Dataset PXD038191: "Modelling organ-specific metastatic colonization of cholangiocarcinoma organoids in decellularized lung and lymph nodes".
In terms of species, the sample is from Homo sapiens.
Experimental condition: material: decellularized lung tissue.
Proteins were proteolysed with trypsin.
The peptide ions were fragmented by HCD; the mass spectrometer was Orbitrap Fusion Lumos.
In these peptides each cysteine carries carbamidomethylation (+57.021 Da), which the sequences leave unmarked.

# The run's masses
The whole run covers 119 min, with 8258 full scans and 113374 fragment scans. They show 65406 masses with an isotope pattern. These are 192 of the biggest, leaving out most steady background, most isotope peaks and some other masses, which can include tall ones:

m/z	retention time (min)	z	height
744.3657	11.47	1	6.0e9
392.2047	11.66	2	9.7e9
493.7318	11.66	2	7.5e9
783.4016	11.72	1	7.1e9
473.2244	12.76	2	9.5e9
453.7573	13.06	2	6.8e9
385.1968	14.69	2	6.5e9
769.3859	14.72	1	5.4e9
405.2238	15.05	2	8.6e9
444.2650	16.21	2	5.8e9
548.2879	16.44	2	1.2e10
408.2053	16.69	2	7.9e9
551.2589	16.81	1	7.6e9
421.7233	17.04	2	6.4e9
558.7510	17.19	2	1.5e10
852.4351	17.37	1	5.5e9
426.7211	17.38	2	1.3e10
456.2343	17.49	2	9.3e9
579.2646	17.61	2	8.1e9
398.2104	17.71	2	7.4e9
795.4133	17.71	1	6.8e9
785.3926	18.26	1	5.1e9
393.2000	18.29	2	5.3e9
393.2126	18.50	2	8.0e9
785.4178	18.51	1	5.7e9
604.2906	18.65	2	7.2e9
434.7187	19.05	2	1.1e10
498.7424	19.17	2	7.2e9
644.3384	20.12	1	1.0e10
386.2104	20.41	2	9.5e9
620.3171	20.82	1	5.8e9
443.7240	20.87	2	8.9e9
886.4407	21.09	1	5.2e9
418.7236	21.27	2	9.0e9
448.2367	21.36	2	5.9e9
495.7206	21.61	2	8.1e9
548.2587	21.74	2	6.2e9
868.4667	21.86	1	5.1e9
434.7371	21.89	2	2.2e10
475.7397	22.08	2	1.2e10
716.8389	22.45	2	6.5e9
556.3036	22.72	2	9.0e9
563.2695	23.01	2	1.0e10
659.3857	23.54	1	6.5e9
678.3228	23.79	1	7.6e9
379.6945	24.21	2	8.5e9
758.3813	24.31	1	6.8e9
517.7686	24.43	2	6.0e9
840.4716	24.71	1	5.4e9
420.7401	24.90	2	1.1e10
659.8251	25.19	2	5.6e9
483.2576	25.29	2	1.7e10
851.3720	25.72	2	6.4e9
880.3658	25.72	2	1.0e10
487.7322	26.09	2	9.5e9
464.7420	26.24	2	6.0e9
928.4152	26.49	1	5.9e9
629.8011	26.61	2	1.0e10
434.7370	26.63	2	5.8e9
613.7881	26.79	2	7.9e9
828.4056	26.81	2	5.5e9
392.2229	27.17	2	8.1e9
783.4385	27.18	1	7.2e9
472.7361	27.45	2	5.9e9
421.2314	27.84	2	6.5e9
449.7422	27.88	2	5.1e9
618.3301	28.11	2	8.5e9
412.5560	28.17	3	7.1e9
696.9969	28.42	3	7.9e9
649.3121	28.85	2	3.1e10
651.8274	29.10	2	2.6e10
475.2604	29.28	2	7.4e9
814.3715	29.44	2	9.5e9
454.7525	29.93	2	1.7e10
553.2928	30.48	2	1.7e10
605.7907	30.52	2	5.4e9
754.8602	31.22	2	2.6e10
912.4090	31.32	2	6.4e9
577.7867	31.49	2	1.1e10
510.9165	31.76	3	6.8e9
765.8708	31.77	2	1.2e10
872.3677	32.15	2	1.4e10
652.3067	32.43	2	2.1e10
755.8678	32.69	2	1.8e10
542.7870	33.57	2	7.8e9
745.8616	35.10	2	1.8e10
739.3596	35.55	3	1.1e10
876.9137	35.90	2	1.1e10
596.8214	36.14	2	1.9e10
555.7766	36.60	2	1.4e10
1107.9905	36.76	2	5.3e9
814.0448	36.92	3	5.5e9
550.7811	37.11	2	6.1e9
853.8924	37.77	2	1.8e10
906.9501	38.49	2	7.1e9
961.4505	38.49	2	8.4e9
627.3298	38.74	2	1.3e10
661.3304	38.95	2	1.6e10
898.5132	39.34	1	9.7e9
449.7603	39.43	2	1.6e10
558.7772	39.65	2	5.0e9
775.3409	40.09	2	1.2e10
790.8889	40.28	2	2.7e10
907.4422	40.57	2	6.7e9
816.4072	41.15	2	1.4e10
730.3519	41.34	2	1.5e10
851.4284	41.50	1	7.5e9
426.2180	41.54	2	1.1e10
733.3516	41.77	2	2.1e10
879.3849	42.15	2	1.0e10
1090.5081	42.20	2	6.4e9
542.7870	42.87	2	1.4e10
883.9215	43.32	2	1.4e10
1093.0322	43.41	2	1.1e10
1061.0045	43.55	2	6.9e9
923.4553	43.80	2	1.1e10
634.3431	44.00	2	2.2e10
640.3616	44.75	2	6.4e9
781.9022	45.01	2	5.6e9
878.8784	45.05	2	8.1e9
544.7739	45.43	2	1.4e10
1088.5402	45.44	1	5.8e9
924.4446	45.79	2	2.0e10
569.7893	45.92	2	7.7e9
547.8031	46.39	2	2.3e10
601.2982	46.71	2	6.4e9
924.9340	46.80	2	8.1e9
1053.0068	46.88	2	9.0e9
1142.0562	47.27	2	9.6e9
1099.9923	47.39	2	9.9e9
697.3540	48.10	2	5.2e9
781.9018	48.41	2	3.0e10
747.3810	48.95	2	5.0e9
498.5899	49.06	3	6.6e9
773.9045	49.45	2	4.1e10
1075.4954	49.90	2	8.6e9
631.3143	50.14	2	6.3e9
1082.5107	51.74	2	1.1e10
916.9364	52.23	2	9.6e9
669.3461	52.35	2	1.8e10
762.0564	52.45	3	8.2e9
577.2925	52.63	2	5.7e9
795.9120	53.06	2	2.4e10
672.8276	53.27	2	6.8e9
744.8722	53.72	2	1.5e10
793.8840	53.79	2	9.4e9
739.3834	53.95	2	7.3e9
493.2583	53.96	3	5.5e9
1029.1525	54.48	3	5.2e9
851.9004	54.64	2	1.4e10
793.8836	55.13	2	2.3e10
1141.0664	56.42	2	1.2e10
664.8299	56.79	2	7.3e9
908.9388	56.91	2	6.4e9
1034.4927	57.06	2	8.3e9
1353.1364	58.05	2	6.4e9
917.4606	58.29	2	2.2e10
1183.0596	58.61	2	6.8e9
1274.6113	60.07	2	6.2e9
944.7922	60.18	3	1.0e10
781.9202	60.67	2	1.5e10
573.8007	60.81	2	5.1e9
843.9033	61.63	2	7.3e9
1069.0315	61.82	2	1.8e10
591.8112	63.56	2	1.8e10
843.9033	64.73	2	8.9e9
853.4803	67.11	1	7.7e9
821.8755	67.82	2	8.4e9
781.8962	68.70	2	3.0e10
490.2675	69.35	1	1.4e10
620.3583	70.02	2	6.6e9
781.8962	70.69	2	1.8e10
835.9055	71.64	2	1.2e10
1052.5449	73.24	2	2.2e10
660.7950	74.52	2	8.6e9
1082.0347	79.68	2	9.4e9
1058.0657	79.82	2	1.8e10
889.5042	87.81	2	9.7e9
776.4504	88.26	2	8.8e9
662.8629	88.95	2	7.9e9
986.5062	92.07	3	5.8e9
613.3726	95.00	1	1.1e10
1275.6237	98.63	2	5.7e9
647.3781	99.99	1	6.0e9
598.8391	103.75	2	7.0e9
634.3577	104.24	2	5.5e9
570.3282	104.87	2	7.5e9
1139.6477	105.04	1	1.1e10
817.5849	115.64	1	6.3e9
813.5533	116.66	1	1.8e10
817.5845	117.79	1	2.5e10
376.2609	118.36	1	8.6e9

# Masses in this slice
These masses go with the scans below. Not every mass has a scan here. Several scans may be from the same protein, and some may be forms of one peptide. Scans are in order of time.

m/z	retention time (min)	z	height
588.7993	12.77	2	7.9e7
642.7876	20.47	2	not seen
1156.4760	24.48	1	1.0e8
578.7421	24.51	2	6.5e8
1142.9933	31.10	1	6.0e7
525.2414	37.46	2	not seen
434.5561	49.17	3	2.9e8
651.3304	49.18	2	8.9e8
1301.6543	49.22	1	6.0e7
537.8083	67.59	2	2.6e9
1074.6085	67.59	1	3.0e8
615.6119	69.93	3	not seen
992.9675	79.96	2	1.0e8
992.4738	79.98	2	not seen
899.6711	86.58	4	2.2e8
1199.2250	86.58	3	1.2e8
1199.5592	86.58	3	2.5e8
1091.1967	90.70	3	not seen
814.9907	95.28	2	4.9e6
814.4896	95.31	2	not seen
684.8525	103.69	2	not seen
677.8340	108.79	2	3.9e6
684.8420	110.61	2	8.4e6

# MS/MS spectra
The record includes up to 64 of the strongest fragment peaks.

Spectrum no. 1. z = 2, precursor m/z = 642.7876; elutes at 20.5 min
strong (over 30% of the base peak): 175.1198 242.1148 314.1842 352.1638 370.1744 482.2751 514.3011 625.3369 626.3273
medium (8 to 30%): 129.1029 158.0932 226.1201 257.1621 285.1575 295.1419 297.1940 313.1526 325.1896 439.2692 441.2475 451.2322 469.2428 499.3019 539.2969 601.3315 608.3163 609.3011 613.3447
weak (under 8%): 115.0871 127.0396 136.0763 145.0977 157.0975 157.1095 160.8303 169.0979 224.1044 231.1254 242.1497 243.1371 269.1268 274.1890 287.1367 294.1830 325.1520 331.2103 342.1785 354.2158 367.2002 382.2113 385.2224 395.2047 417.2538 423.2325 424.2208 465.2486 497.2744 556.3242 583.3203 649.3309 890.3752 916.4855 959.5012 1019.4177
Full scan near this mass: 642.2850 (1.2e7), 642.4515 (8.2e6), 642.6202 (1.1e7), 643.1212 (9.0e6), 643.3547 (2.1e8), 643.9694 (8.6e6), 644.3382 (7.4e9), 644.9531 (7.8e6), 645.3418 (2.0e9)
Sequence: no peptide assigned

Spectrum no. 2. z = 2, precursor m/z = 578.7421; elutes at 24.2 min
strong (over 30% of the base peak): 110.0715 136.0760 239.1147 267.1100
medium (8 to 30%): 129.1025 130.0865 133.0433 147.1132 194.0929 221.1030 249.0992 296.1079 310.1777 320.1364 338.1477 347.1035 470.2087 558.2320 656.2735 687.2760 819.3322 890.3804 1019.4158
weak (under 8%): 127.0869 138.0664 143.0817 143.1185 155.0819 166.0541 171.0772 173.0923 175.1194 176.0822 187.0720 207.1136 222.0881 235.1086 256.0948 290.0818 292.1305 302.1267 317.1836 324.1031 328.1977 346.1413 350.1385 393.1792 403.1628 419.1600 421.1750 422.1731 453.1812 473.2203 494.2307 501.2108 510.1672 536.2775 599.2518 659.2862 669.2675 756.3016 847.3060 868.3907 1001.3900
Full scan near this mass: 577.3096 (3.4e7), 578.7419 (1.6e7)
Sequence: HEAYGECYK - confident, 99%
Peak labels: 110.0715: imm. H; 267.1100: b2; 136.0760: imm. Y; 239.1147: a2; 890.3804: y7; 470.2087: y3; 320.1364: b3-H2O; 147.1132: y1; 129.1025: y1-H2O; 249.0992: b2-H2O; 133.0433: imm. C(cam); 130.0865: y1-NH3; 310.1777: y2; 296.1079: internal CY-CO; 347.1035: internal GEC; 687.2760: b6; 656.2735: y5; 819.3322: y6; 338.1477: b3; 1019.4158: y8; 558.2320: b5; 187.0720: internal GE; 501.2108: b4; 235.1086: internal AY; 350.1385: internal YGE; 207.1136: internal AY-CO; 599.2518: y4; 292.1305: internal AYG; 324.1031: internal CY; 847.3060: b7; 510.1672: internal YGEC; 290.0818: internal EC; 421.1750: internal EAYG; 669.2675: b6-H2O; 453.1812: y3-NH3

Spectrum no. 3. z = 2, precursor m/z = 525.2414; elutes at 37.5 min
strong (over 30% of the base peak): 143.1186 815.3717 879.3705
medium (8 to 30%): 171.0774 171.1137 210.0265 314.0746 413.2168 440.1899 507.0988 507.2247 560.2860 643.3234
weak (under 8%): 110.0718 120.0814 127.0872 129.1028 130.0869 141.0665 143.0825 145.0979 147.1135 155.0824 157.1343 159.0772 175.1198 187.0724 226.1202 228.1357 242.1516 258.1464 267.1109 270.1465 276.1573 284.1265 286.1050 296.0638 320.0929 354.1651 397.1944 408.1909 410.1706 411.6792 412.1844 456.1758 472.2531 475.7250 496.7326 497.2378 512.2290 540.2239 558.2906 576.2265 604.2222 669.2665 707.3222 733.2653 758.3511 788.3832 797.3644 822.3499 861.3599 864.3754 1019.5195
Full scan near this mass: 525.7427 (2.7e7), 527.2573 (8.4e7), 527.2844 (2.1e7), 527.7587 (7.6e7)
Sequence: GIGDM[Oxidation]FHEK - confident, 99%
Peak labels: 143.1186: a2; 879.3705: y7; 815.3717: y7-CH4SO; 413.2168: y3; 171.1137: b2; 440.1899: y7^2; 560.2860: y4; 643.3234: y5-CH4SO; 707.3222: y5; 408.1909: y7-CH4SO^2; 258.1464: y2-H2O; 147.1135: y1; 276.1573: y2; 110.0718: imm. H; 822.3499: y6; 267.1109: internal HE; 129.1028: y1-H2O; 120.0814: imm. F; 861.3599: y7-H2O; 758.3511: y6-CH4SO; 130.0869: y1-NH3; 354.1651: y5^2; 228.1357: b3; 320.0929: internal GDM[Oxidation]; 411.6792: y6^2; 496.7326: y8^2

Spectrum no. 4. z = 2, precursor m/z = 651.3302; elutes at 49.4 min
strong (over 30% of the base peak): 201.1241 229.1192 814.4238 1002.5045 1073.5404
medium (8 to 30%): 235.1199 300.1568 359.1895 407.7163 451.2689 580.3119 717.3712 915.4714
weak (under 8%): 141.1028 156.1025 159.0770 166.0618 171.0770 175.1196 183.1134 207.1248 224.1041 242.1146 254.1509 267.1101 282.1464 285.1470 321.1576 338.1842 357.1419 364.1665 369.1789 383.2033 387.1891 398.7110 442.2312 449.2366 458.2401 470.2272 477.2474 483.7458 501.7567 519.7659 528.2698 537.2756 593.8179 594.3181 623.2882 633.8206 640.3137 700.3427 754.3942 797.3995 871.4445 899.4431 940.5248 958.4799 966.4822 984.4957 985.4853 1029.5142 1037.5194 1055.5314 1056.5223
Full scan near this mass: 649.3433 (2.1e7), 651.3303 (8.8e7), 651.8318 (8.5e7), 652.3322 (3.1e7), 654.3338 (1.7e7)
Sequence: DIASTPHELYR - confident, 99%
Peak labels: 201.1241: a2; 814.4238: y6; 229.1192: b2; 1073.5404: y9; 1002.5045: y8; 407.7163: y6^2; 300.1568: b3; 915.4714: y7; 359.1895: y5^2; 580.3119: y4; 717.3712: y5; 451.2689: y3; 235.1199: internal PH; 175.1196: y1; 537.2756: y9^2; 369.1789: b4-H2O; 338.1842: y2; 797.3995: y6-NH3; 449.2366: y7-H2O^2; 364.1665: internal PHE; 470.2272: b5-H2O; 387.1891: b4; 458.2401: y7^2; 1056.5223: y9-NH3; 501.7567: y8^2; 159.0770: internal AS; 477.2474: internal PHEL; 207.1248: internal PH-CO; 985.4853: y8-NH3; 1055.5314: y9-H2O; 528.2698: y9-H2O^2; 640.3137: internal PHELY; 700.3427: y5-NH3; 984.4957: y8-H2O; 267.1101: internal HE; 398.7110: y6-H2O^2; 321.1576: y2-NH3; 594.3181: y10^2 iso1; 282.1464: b3-H2O; 593.8179: y10^2

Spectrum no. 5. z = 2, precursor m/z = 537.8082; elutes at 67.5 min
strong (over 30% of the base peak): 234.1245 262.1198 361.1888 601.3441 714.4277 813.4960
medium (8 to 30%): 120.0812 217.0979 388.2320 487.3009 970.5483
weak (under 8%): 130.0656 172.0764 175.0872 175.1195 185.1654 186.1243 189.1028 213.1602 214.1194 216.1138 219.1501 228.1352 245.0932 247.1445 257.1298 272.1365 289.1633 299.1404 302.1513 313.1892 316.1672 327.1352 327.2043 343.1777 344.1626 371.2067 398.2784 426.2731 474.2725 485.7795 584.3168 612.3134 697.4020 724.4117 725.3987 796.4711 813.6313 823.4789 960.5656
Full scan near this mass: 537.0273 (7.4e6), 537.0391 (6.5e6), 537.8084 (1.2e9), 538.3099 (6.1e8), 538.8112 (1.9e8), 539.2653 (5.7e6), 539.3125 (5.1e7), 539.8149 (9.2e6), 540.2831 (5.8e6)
Sequence: NFVINVVNR - confident, 99%
Peak labels: 714.4277: y6; 234.1245: a2; 813.4960: y7; 601.3441: y5; 262.1198: b2; 361.1888: b3; 120.0812: imm. F; 388.2320: y3; 487.3009: y4; 175.1195: y1; 327.2043: internal VIN; 344.1626: b3-NH3; 289.1633: y2; 584.3168: y5-NH3; 219.1501: internal FV-CO; 272.1365: y2-NH3; 343.1777: b3-H2O; 185.1654: internal VI-CO; 697.4020: y6-NH3; 228.1352: internal IN; 426.2731: internal VINV; 371.2067: y3-NH3; 796.4711: y7-NH3; 245.0932: b2-NH3; 247.1445: internal FV; 960.5656: y8; 214.1194: internal NV; 213.1602: internal VI; 186.1243: internal NV-CO; 474.2725: b4; 313.1892: internal NVV

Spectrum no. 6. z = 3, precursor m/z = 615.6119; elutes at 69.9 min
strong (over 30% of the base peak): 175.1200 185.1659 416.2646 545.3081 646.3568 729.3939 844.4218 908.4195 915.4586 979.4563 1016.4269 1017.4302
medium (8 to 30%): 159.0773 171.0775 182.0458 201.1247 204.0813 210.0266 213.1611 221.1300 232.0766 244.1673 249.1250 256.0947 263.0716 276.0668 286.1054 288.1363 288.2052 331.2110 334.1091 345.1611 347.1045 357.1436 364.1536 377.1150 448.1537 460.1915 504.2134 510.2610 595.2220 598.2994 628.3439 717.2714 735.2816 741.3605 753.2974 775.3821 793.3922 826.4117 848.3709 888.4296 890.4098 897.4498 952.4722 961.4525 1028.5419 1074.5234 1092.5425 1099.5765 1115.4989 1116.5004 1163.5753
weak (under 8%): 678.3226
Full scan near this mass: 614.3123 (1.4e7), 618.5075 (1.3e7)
Sequence: GTFTDCALAN[Deamidated]M[Oxidation]TEQIR - confident, 99%
Peak labels: 646.3568: y5; 915.4586: y8-CH4SO; 979.4563: y8; 545.3081: y4; 844.4218: y7-CH4SO; 908.4195: y7; 175.1200: y1; 416.2646: y3; 729.3939: y6-CH4SO; 347.1045: internal DCA; 793.3922: y6; 961.4525: y8-H2O; 735.2816: b7-H2O; 1028.5419: y9-CH4SO; 288.1363: b3-H2O; 1092.5425: y9; 288.2052: y2; 221.1300: internal TF-CO; 345.1611: internal CAL; 628.3439: y5-H2O; 159.0773: b2; 232.0766: internal CA; 890.4098: y7-H2O; 249.1250: internal TF; 448.1537: internal TDCA; 276.0668: internal DC; 753.2974: b7; 377.1150: internal TDC; 848.3709: b8-H2O; 1074.5234: y9-H2O; 504.2134: b5-H2O; 1163.5753: y10; 1099.5765: y10-CH4SO; 460.1915: internal DCAL; 263.0716: internal N[Deamidated]M[Oxidation]; 775.3821: y6-H2O; 204.0813: internal CA-CO; 334.1091: internal AN[Deamidated]M[Oxidation]; 364.1536: internal FTD

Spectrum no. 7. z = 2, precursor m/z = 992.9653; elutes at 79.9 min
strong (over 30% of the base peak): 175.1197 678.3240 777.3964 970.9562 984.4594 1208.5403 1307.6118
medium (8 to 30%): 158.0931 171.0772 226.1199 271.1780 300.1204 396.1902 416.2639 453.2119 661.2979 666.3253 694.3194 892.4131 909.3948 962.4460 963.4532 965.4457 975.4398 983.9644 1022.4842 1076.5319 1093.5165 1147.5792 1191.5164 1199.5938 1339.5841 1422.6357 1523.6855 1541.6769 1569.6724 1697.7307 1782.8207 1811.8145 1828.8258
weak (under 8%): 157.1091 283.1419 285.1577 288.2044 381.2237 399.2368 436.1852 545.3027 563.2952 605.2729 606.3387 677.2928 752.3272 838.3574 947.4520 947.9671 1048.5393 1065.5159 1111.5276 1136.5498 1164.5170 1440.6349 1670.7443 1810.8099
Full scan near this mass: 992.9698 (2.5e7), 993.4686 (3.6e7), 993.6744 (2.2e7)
Relative to scan 6, the neutral mass is about 140.10 Da heavier. Shared peaks include that scan's y1, y2, y3 and y4.
Sequence: RGTFTDCALAN[Deamidated]MTEQIR - confident, 99%
Peak labels: 984.4594: precursor-NH3^2; 777.3964: y6; 678.3240: b6; 1208.5403: b11; 1307.6118: y11; 175.1197: y1; 416.2639: y3; 661.2979: b6-NH3; 963.4532: y8; 1569.6724: b14; 1191.5164: b11-NH3; 1022.4842: b9; 1093.5165: b10; 983.9644: precursor-H2O^2; 909.3948: b8; 1076.5319: y9; 1147.5792: y10; 892.4131: y7; 1422.6357: y12; 1828.8258: y16; 1782.8207: a16; 1339.5841: b12; 1697.7307: b15; 1811.8145: y16-NH3; 1523.6855: y13; 1541.6769: a14; 158.0931: y1-NH3; 271.1780: y2-NH3; 1670.7443: y14; 157.1091: y1-H2O; 1810.8099: b16; 399.2368: y3-NH3; 838.3574: b7; 1440.6349: b13; 1065.5159: a10; 288.2044: y2; 563.2952: b5; 545.3027: y4

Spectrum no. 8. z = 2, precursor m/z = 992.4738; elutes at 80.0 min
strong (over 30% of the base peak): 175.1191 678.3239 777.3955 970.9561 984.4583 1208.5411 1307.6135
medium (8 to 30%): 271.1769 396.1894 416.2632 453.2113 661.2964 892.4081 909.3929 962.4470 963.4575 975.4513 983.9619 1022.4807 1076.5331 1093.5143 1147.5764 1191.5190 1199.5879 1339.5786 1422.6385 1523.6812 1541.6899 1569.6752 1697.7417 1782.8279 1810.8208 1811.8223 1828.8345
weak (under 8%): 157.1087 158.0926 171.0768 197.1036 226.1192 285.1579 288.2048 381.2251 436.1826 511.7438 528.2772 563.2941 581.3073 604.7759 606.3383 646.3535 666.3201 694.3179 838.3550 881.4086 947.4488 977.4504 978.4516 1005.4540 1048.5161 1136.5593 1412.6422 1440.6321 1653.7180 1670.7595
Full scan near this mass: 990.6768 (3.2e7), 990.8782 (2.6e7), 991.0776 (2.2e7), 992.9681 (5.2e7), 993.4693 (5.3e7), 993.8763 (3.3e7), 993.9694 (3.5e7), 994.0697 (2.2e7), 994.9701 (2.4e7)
Relative to scan 7, the neutral mass is about 0.98 Da lighter. Shared peaks include scan 7's b7, b8, b9, b10, y1, y2, y3 and y6.
Sequence: RGTFTDCALANMTEQIR - confident, 99%
Peak labels: 777.3955: y6; 678.3239: b6; 175.1191: y1; 661.2964: b6-NH3; 416.2632: y3; 909.3929: b8; 983.9619: precursor-NH3^2; 1022.4807: b9; 1093.5143: b10; 1811.8223: y16-NH3 iso1; 271.1769: y2-NH3; 1810.8208: y16-NH3; 838.3550: b7; 511.7438: b9^2; 158.0926: y1-NH3; 563.2941: b5; 197.1036: b2-NH3; 157.1087: y1-H2O; 646.3535: y5; 1005.4540: b9-NH3; 528.2772: y4-NH3; 288.2048: y2

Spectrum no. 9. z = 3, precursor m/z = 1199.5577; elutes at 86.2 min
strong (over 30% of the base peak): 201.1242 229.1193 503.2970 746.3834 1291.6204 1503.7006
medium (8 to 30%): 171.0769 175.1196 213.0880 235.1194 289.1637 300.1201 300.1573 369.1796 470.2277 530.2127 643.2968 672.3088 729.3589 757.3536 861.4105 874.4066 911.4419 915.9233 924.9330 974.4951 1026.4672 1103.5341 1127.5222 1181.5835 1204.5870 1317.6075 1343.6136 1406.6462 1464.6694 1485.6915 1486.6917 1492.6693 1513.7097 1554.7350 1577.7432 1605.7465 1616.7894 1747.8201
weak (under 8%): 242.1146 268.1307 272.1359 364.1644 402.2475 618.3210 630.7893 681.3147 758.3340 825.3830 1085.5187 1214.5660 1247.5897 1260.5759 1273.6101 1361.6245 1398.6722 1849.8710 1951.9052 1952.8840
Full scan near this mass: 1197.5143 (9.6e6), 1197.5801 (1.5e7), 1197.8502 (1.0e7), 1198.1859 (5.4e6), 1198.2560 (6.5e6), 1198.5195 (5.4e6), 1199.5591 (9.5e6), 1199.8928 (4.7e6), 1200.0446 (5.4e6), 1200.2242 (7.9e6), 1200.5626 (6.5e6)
Sequence: DIASTPHELYRN[Deamidated]DYATMLPDSTEIDQDTINR picked at isotope +1 - fairly confident, 90%
Peak labels: 1503.7006: y13; 201.1242: a2; 746.3834: y6; 503.2970: y4; 1291.6204: y11; 229.1193: b2; 300.1573: b3; 861.4105: y7; 974.4951: y8; 175.1196: y1; 1406.6462: y12; 235.1194: internal PH; 1103.5341: y9; 213.0880: internal PD; 915.9233: b16-H2O^2; 1486.6917: y13-H2O iso1; 369.1796: b4-H2O; 729.3589: y6-NH3; 874.4066: b15^2; 1204.5870: y10; 643.2968: internal PDSTEI; 1616.7894: y14; 924.9330: b16^2; 300.1201: internal PDS; 1513.7097: b13; 1485.6915: y13-H2O; 289.1637: y2; 757.3536: b13^2; 470.2277: b5-H2O; 530.2127: internal PDSTE; 1554.7350: y26^2; 272.1359: y2-NH3; 618.3210: y5; 1273.6101: y11-H2O; 1085.5187: y9-H2O; 364.1644: internal PHE; 1398.6722: b12; 402.2475: y3

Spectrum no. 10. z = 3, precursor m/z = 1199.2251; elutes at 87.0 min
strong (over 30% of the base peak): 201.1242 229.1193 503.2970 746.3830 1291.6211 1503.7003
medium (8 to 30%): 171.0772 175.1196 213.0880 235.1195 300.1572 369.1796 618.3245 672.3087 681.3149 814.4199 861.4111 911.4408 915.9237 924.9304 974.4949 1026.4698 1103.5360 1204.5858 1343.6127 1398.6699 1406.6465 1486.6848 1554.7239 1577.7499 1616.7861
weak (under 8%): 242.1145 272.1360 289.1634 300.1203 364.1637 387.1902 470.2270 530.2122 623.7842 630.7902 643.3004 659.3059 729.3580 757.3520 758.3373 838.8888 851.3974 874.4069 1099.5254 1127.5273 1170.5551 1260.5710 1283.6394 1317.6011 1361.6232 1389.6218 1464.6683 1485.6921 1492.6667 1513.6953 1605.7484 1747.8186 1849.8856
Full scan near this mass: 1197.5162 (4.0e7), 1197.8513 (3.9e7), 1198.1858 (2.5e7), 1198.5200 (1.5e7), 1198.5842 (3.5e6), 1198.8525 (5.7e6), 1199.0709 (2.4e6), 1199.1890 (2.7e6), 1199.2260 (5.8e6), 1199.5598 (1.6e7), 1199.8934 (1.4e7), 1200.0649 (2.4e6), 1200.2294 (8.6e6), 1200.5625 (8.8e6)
Relative to scan 4, this peptide measures about 2294.01 Da heavier. Recurring here: scan 4's b2, b3, b4 and y1. Moved by the same mass, divided by the ion's charge: that scan's y6^2 to 1554.7239 (y26^2 here).
Sequence: DIASTPHELYRN[Deamidated]DYATMLPDSTEIDQDTINR - confident, 98%
Peak labels: 1503.7003: y13; 201.1242: a2; 746.3830: y6; 1291.6211: y11; 503.2970: y4; 229.1193: b2; 974.4949: y8; 861.4111: y7; 300.1572: b3; 235.1195: internal PH; 1406.6465: y12; 175.1196: y1; 1103.5360: y9; 369.1796: b4-H2O; 915.9237: b16-H2O^2; 1616.7861: y14; 1486.6848: y13-NH3; 213.0880: internal PD; 1204.5858: y10; 924.9304: b16^2; 1554.7239: y26^2; 1398.6699: b12; 618.3245: y5; 1485.6921: y13-H2O; 530.2122: internal PDSTE; 729.3580: y6-NH3; 272.1360: y2-NH3; 757.3520: b13^2; 300.1203: internal PDS; 364.1637: internal PHE; 470.2270: b5-H2O; 874.4069: b15^2; 289.1634: y2; 643.3004: internal PDSTEI; 851.3974: b8; 387.1902: b4; 1283.6394: b11; 1513.6953: b13; 838.8888: b14^2; 1389.6218: y12-NH3

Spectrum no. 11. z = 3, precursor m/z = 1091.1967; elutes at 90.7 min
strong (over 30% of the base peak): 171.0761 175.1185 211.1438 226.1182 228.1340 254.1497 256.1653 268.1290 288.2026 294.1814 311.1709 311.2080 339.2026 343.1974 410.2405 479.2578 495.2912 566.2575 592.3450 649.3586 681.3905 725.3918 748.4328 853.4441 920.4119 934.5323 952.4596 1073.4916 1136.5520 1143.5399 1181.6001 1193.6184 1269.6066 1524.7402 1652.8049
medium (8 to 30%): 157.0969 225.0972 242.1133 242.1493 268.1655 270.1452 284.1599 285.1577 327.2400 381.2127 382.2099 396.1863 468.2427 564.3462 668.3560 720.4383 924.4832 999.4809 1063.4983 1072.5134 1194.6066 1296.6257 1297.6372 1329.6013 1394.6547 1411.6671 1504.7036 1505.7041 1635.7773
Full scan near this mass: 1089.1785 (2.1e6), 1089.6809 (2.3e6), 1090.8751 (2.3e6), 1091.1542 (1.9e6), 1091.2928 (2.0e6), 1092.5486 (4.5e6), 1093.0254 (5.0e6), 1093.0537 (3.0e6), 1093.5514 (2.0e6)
Sequence: VGVVQYSHEGTFEAIQ[Deamidated]LDDERIDSLSSFK picked at isotope +1 - tentative, 50% or VGVVQ[Deamidated]YSHEGTFEAIQ[Deamidated]LDDERIDSLSSFK - tentative, 40%
Either deamidation, or the instrument picked a heavier isotope.
Peak labels for the leading candidate: 256.1653: b3; 1181.6001: y10; 1524.7402: y13; 1269.6066: y22^2; 294.1814: y2; 1136.5520: y20^2; 668.3560: y6; 1411.6671: y12; 468.2427: y4; 1394.6547: y24^2; 1635.7773: y14-H2O; 381.2127: y3; 999.4809: b9; 1505.7041: b14 iso1; 157.0969: b2; 1297.6372: y11 iso1; 1296.6257: y11; 1504.7036: b14

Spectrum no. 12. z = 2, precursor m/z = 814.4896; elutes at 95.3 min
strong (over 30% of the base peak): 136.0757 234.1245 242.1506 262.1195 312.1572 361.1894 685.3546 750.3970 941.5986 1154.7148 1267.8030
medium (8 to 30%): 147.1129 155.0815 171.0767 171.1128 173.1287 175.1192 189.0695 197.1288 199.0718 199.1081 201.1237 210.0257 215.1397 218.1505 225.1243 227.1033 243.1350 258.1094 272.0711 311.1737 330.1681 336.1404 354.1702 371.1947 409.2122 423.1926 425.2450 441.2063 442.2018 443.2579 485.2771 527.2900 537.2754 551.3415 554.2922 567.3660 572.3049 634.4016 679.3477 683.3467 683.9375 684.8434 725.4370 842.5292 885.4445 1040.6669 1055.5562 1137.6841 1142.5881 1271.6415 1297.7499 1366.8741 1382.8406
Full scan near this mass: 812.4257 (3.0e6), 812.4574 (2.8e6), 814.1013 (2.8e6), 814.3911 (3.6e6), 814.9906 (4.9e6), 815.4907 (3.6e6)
Relative to scan 5, the neutral mass is about 553.36 Da heavier. Recurring here: scan 5's b2 and b3. Moved by the same mass: that scan's y2 to 842.5292 (y8 here), y3 to 941.5986 (y9 here), y4 to 1040.6669 (y10 here), y5 to 1154.7148 (y11 here), y6 to 1267.8030 (y12 here).
Sequence: NFVINVVNRLGAIAK - confident, 99%
Peak labels: 361.1894: b3; 262.1195: b2; 234.1245: a2; 1267.8030: y12; 1154.7148: y11; 941.5986: y9; 242.1506: internal LGA; 1366.8741: y13; 218.1505: y2; 147.1129: y1; 201.1237: y2-NH3; 1040.6669: y10; 842.5292: y8; 1297.7499: b12; 634.4016: y12^2; 171.1128: internal LG; 1137.6841: y11-NH3; 683.9375: y13^2

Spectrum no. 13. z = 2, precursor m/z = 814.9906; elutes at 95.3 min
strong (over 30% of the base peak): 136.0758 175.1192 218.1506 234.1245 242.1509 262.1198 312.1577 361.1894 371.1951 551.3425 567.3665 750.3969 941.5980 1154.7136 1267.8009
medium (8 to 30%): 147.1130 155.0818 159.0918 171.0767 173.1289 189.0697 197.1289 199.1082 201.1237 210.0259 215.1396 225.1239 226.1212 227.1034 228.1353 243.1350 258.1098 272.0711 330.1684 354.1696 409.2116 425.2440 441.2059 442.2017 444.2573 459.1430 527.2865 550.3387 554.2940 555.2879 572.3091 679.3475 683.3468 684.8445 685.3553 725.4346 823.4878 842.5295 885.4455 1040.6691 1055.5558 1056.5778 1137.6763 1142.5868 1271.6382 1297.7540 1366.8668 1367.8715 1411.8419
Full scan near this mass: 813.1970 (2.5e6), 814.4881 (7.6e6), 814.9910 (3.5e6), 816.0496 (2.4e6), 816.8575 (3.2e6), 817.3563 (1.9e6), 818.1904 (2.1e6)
Sequence: NFVINVVNRLGAIAK picked at isotope +1 - confident, 99%
Peak labels: 262.1198: b2; 361.1894: b3; 1154.7136: y11; 234.1245: a2; 1267.8009: y12; 941.5980: y9; 242.1509: internal LGA; 218.1506: y2; 147.1130: y1; 201.1237: y2-NH3; 1367.8715: y13 iso1; 1366.8668: y13; 1040.6691: y10; 842.5295: y8; 1137.6763: y11-NH3; 1297.7540: b12

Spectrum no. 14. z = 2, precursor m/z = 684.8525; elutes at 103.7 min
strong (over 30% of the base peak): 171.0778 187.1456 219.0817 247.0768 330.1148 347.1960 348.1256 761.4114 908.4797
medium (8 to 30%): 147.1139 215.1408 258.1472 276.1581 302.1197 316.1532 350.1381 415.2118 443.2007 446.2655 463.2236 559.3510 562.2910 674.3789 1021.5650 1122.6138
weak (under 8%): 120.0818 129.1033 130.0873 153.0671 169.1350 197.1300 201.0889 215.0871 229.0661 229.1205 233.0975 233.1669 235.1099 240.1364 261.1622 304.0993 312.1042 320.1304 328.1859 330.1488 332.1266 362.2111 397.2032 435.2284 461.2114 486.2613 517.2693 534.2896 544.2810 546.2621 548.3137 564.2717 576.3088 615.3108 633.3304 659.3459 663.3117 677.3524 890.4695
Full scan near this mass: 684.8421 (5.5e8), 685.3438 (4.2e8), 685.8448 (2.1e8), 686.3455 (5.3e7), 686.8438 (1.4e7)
Sequence: N[Deamidated]MTLFSDLVAEK - fairly confident, 90%
Peak labels: 219.0817: a2; 330.1148: b3-H2O; 908.4797: y8; 247.0768: b2; 348.1256: b3; 347.1960: y3; 761.4114: y7; 187.1456: internal TL-CO; 1021.5650: y9; 446.2655: y4; 443.2007: b4-H2O; 1122.6138: y10; 559.3510: y5; 463.2236: internal LFSD; 350.1381: internal FSD; 215.1408: internal TL; 674.3789: y6; 316.1532: internal SDL; 276.1581: y2; 147.1139: y1; 258.1472: y2-H2O; 120.0818: imm. F; 320.1304: a3; 129.1033: y1-H2O; 130.0873: y1-NH3; 233.1669: internal LF-CO; 197.1300: internal TL-H2O; 461.2114: b4; 890.4695: y8-H2O; 332.1266: internal FSD-H2O; 215.0871: internal MT-H2O; 261.1622: internal LF; 233.0975: internal MT; 229.0661: b2-H2O; 229.1205: internal DL; 235.1099: internal FS; 201.0889: internal AE; 362.2111: internal TLF

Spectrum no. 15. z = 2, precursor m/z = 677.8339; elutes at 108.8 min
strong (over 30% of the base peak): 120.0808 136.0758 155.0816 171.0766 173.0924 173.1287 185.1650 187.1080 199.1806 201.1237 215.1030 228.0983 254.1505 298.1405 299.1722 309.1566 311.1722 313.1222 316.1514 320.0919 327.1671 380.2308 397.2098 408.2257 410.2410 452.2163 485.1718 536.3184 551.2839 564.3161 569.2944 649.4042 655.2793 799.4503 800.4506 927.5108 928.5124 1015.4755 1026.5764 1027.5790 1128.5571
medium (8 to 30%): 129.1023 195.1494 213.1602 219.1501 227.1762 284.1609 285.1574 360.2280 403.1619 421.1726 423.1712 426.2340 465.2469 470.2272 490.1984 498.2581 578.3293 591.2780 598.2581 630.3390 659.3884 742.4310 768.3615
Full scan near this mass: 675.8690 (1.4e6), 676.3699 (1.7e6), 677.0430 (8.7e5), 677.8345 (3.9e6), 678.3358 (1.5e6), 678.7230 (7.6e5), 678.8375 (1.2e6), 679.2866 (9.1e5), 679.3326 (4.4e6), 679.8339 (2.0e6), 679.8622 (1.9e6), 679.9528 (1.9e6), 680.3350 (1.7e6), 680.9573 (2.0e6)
Sequence: DVTVTAIGIGDM[Oxidation]F - confident, 99%
Peak labels: 298.1405: b3-H2O; 187.1080: a2; 120.0808: imm. F; 927.5108: b10; 313.1222: y2; 320.0919: internal GDM[Oxidation]; 316.1514: b3; 655.2793: y6; 397.2098: b4-H2O; 215.1030: b2; 569.2944: b6-H2O; 485.1718: y4; 768.3615: y7; 598.2581: y5; 591.2780: y6-CH4SO; 421.1726: y4-CH4SO; 498.2581: b5-H2O

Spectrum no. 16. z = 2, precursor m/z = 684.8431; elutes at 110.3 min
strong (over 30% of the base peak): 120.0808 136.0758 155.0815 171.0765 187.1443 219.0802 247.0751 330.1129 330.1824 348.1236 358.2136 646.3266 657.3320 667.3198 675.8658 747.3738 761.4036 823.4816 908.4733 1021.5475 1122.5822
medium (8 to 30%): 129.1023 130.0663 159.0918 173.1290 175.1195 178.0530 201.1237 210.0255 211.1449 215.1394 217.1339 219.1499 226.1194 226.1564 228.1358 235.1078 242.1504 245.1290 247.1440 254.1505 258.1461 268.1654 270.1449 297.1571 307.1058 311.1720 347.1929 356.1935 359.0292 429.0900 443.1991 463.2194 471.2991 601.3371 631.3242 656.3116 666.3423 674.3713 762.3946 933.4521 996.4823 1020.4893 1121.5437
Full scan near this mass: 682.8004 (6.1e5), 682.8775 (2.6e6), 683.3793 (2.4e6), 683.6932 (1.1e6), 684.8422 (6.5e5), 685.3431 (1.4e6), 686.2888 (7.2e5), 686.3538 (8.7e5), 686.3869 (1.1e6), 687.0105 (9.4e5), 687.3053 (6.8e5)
Same precursor as scan 14, but 7 min later. Recurring here: that scan's b2, b3, y3, y6, y7, y8 and y9.
Sequence: N[Deamidated]MTLFSDLVAEK - confident, 99%
Peak labels: 908.4733: y8; 120.0808: imm. F; 219.0802: a2; 330.1129: b3-H2O; 761.4036: y7; 1021.5475: y9; 348.1236: b3; 247.0751: b2; 347.1929: y3; 129.1023: y1-H2O; 443.1991: b4-H2O; 674.3713: y6; 258.1461: y2-H2O; 463.2194: internal LFSD

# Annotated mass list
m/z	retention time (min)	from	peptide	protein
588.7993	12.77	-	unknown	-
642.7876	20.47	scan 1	unknown	-
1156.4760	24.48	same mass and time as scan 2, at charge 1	HEAYGECYK	COL6A2
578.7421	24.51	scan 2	HEAYGECYK	COL6A2
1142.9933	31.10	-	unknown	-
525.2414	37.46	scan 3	GIGDM[Oxidation]FHEK	COL6A2
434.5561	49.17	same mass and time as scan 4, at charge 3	DIASTPHELYR	COL6A2
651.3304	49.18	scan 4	DIASTPHELYR	COL6A2
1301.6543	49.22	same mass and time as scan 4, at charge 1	DIASTPHELYR	COL6A2
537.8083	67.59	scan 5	NFVINVVNR	COL6A2
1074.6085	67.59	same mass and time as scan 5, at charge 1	NFVINVVNR	COL6A2
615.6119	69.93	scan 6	GTFTDCALAN[Deamidated]M[Oxidation]TEQIR	COL6A2
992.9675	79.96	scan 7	RGTFTDCALAN[Deamidated]MTEQIR	COL6A2
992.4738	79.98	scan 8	RGTFTDCALANMTEQIR	COL6A2
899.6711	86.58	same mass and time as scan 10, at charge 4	DIASTPHELYRN[Deamidated]DYATMLPDSTEIDQDTINR	COL6A2
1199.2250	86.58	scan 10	DIASTPHELYRN[Deamidated]DYATMLPDSTEIDQDTINR	COL6A2
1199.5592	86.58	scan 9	DIASTPHELYRN[Deamidated]DYATMLPDSTEIDQDTINR picked at isotope +1	COL6A2
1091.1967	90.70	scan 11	VGVVQYSHEGTFEAIQ[Deamidated]LDDERIDSLSSFK picked at isotope +1 (uncertain)	COL6A2
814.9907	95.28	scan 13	NFVINVVNRLGAIAK picked at isotope +1	COL6A2
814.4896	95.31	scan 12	NFVINVVNRLGAIAK	COL6A2
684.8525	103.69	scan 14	N[Deamidated]MTLFSDLVAEK	COL6A2
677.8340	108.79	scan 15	DVTVTAIGIGDM[Oxidation]F	COL6A2
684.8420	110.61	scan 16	N[Deamidated]MTLFSDLVAEK	COL6A2

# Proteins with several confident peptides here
- Scans 2, 3, 4, 5, 6, 7, 8, 9, 10, 11, 12, 13, 14, 15 and 16: 11 peptides of Collagen alpha-2(VI) chain (COL6A2, P12110). These scans cover residues 130-146, 203-233, 240-248, 636-650, 660-688, 751-766 and 785-796 of its 1019 residues.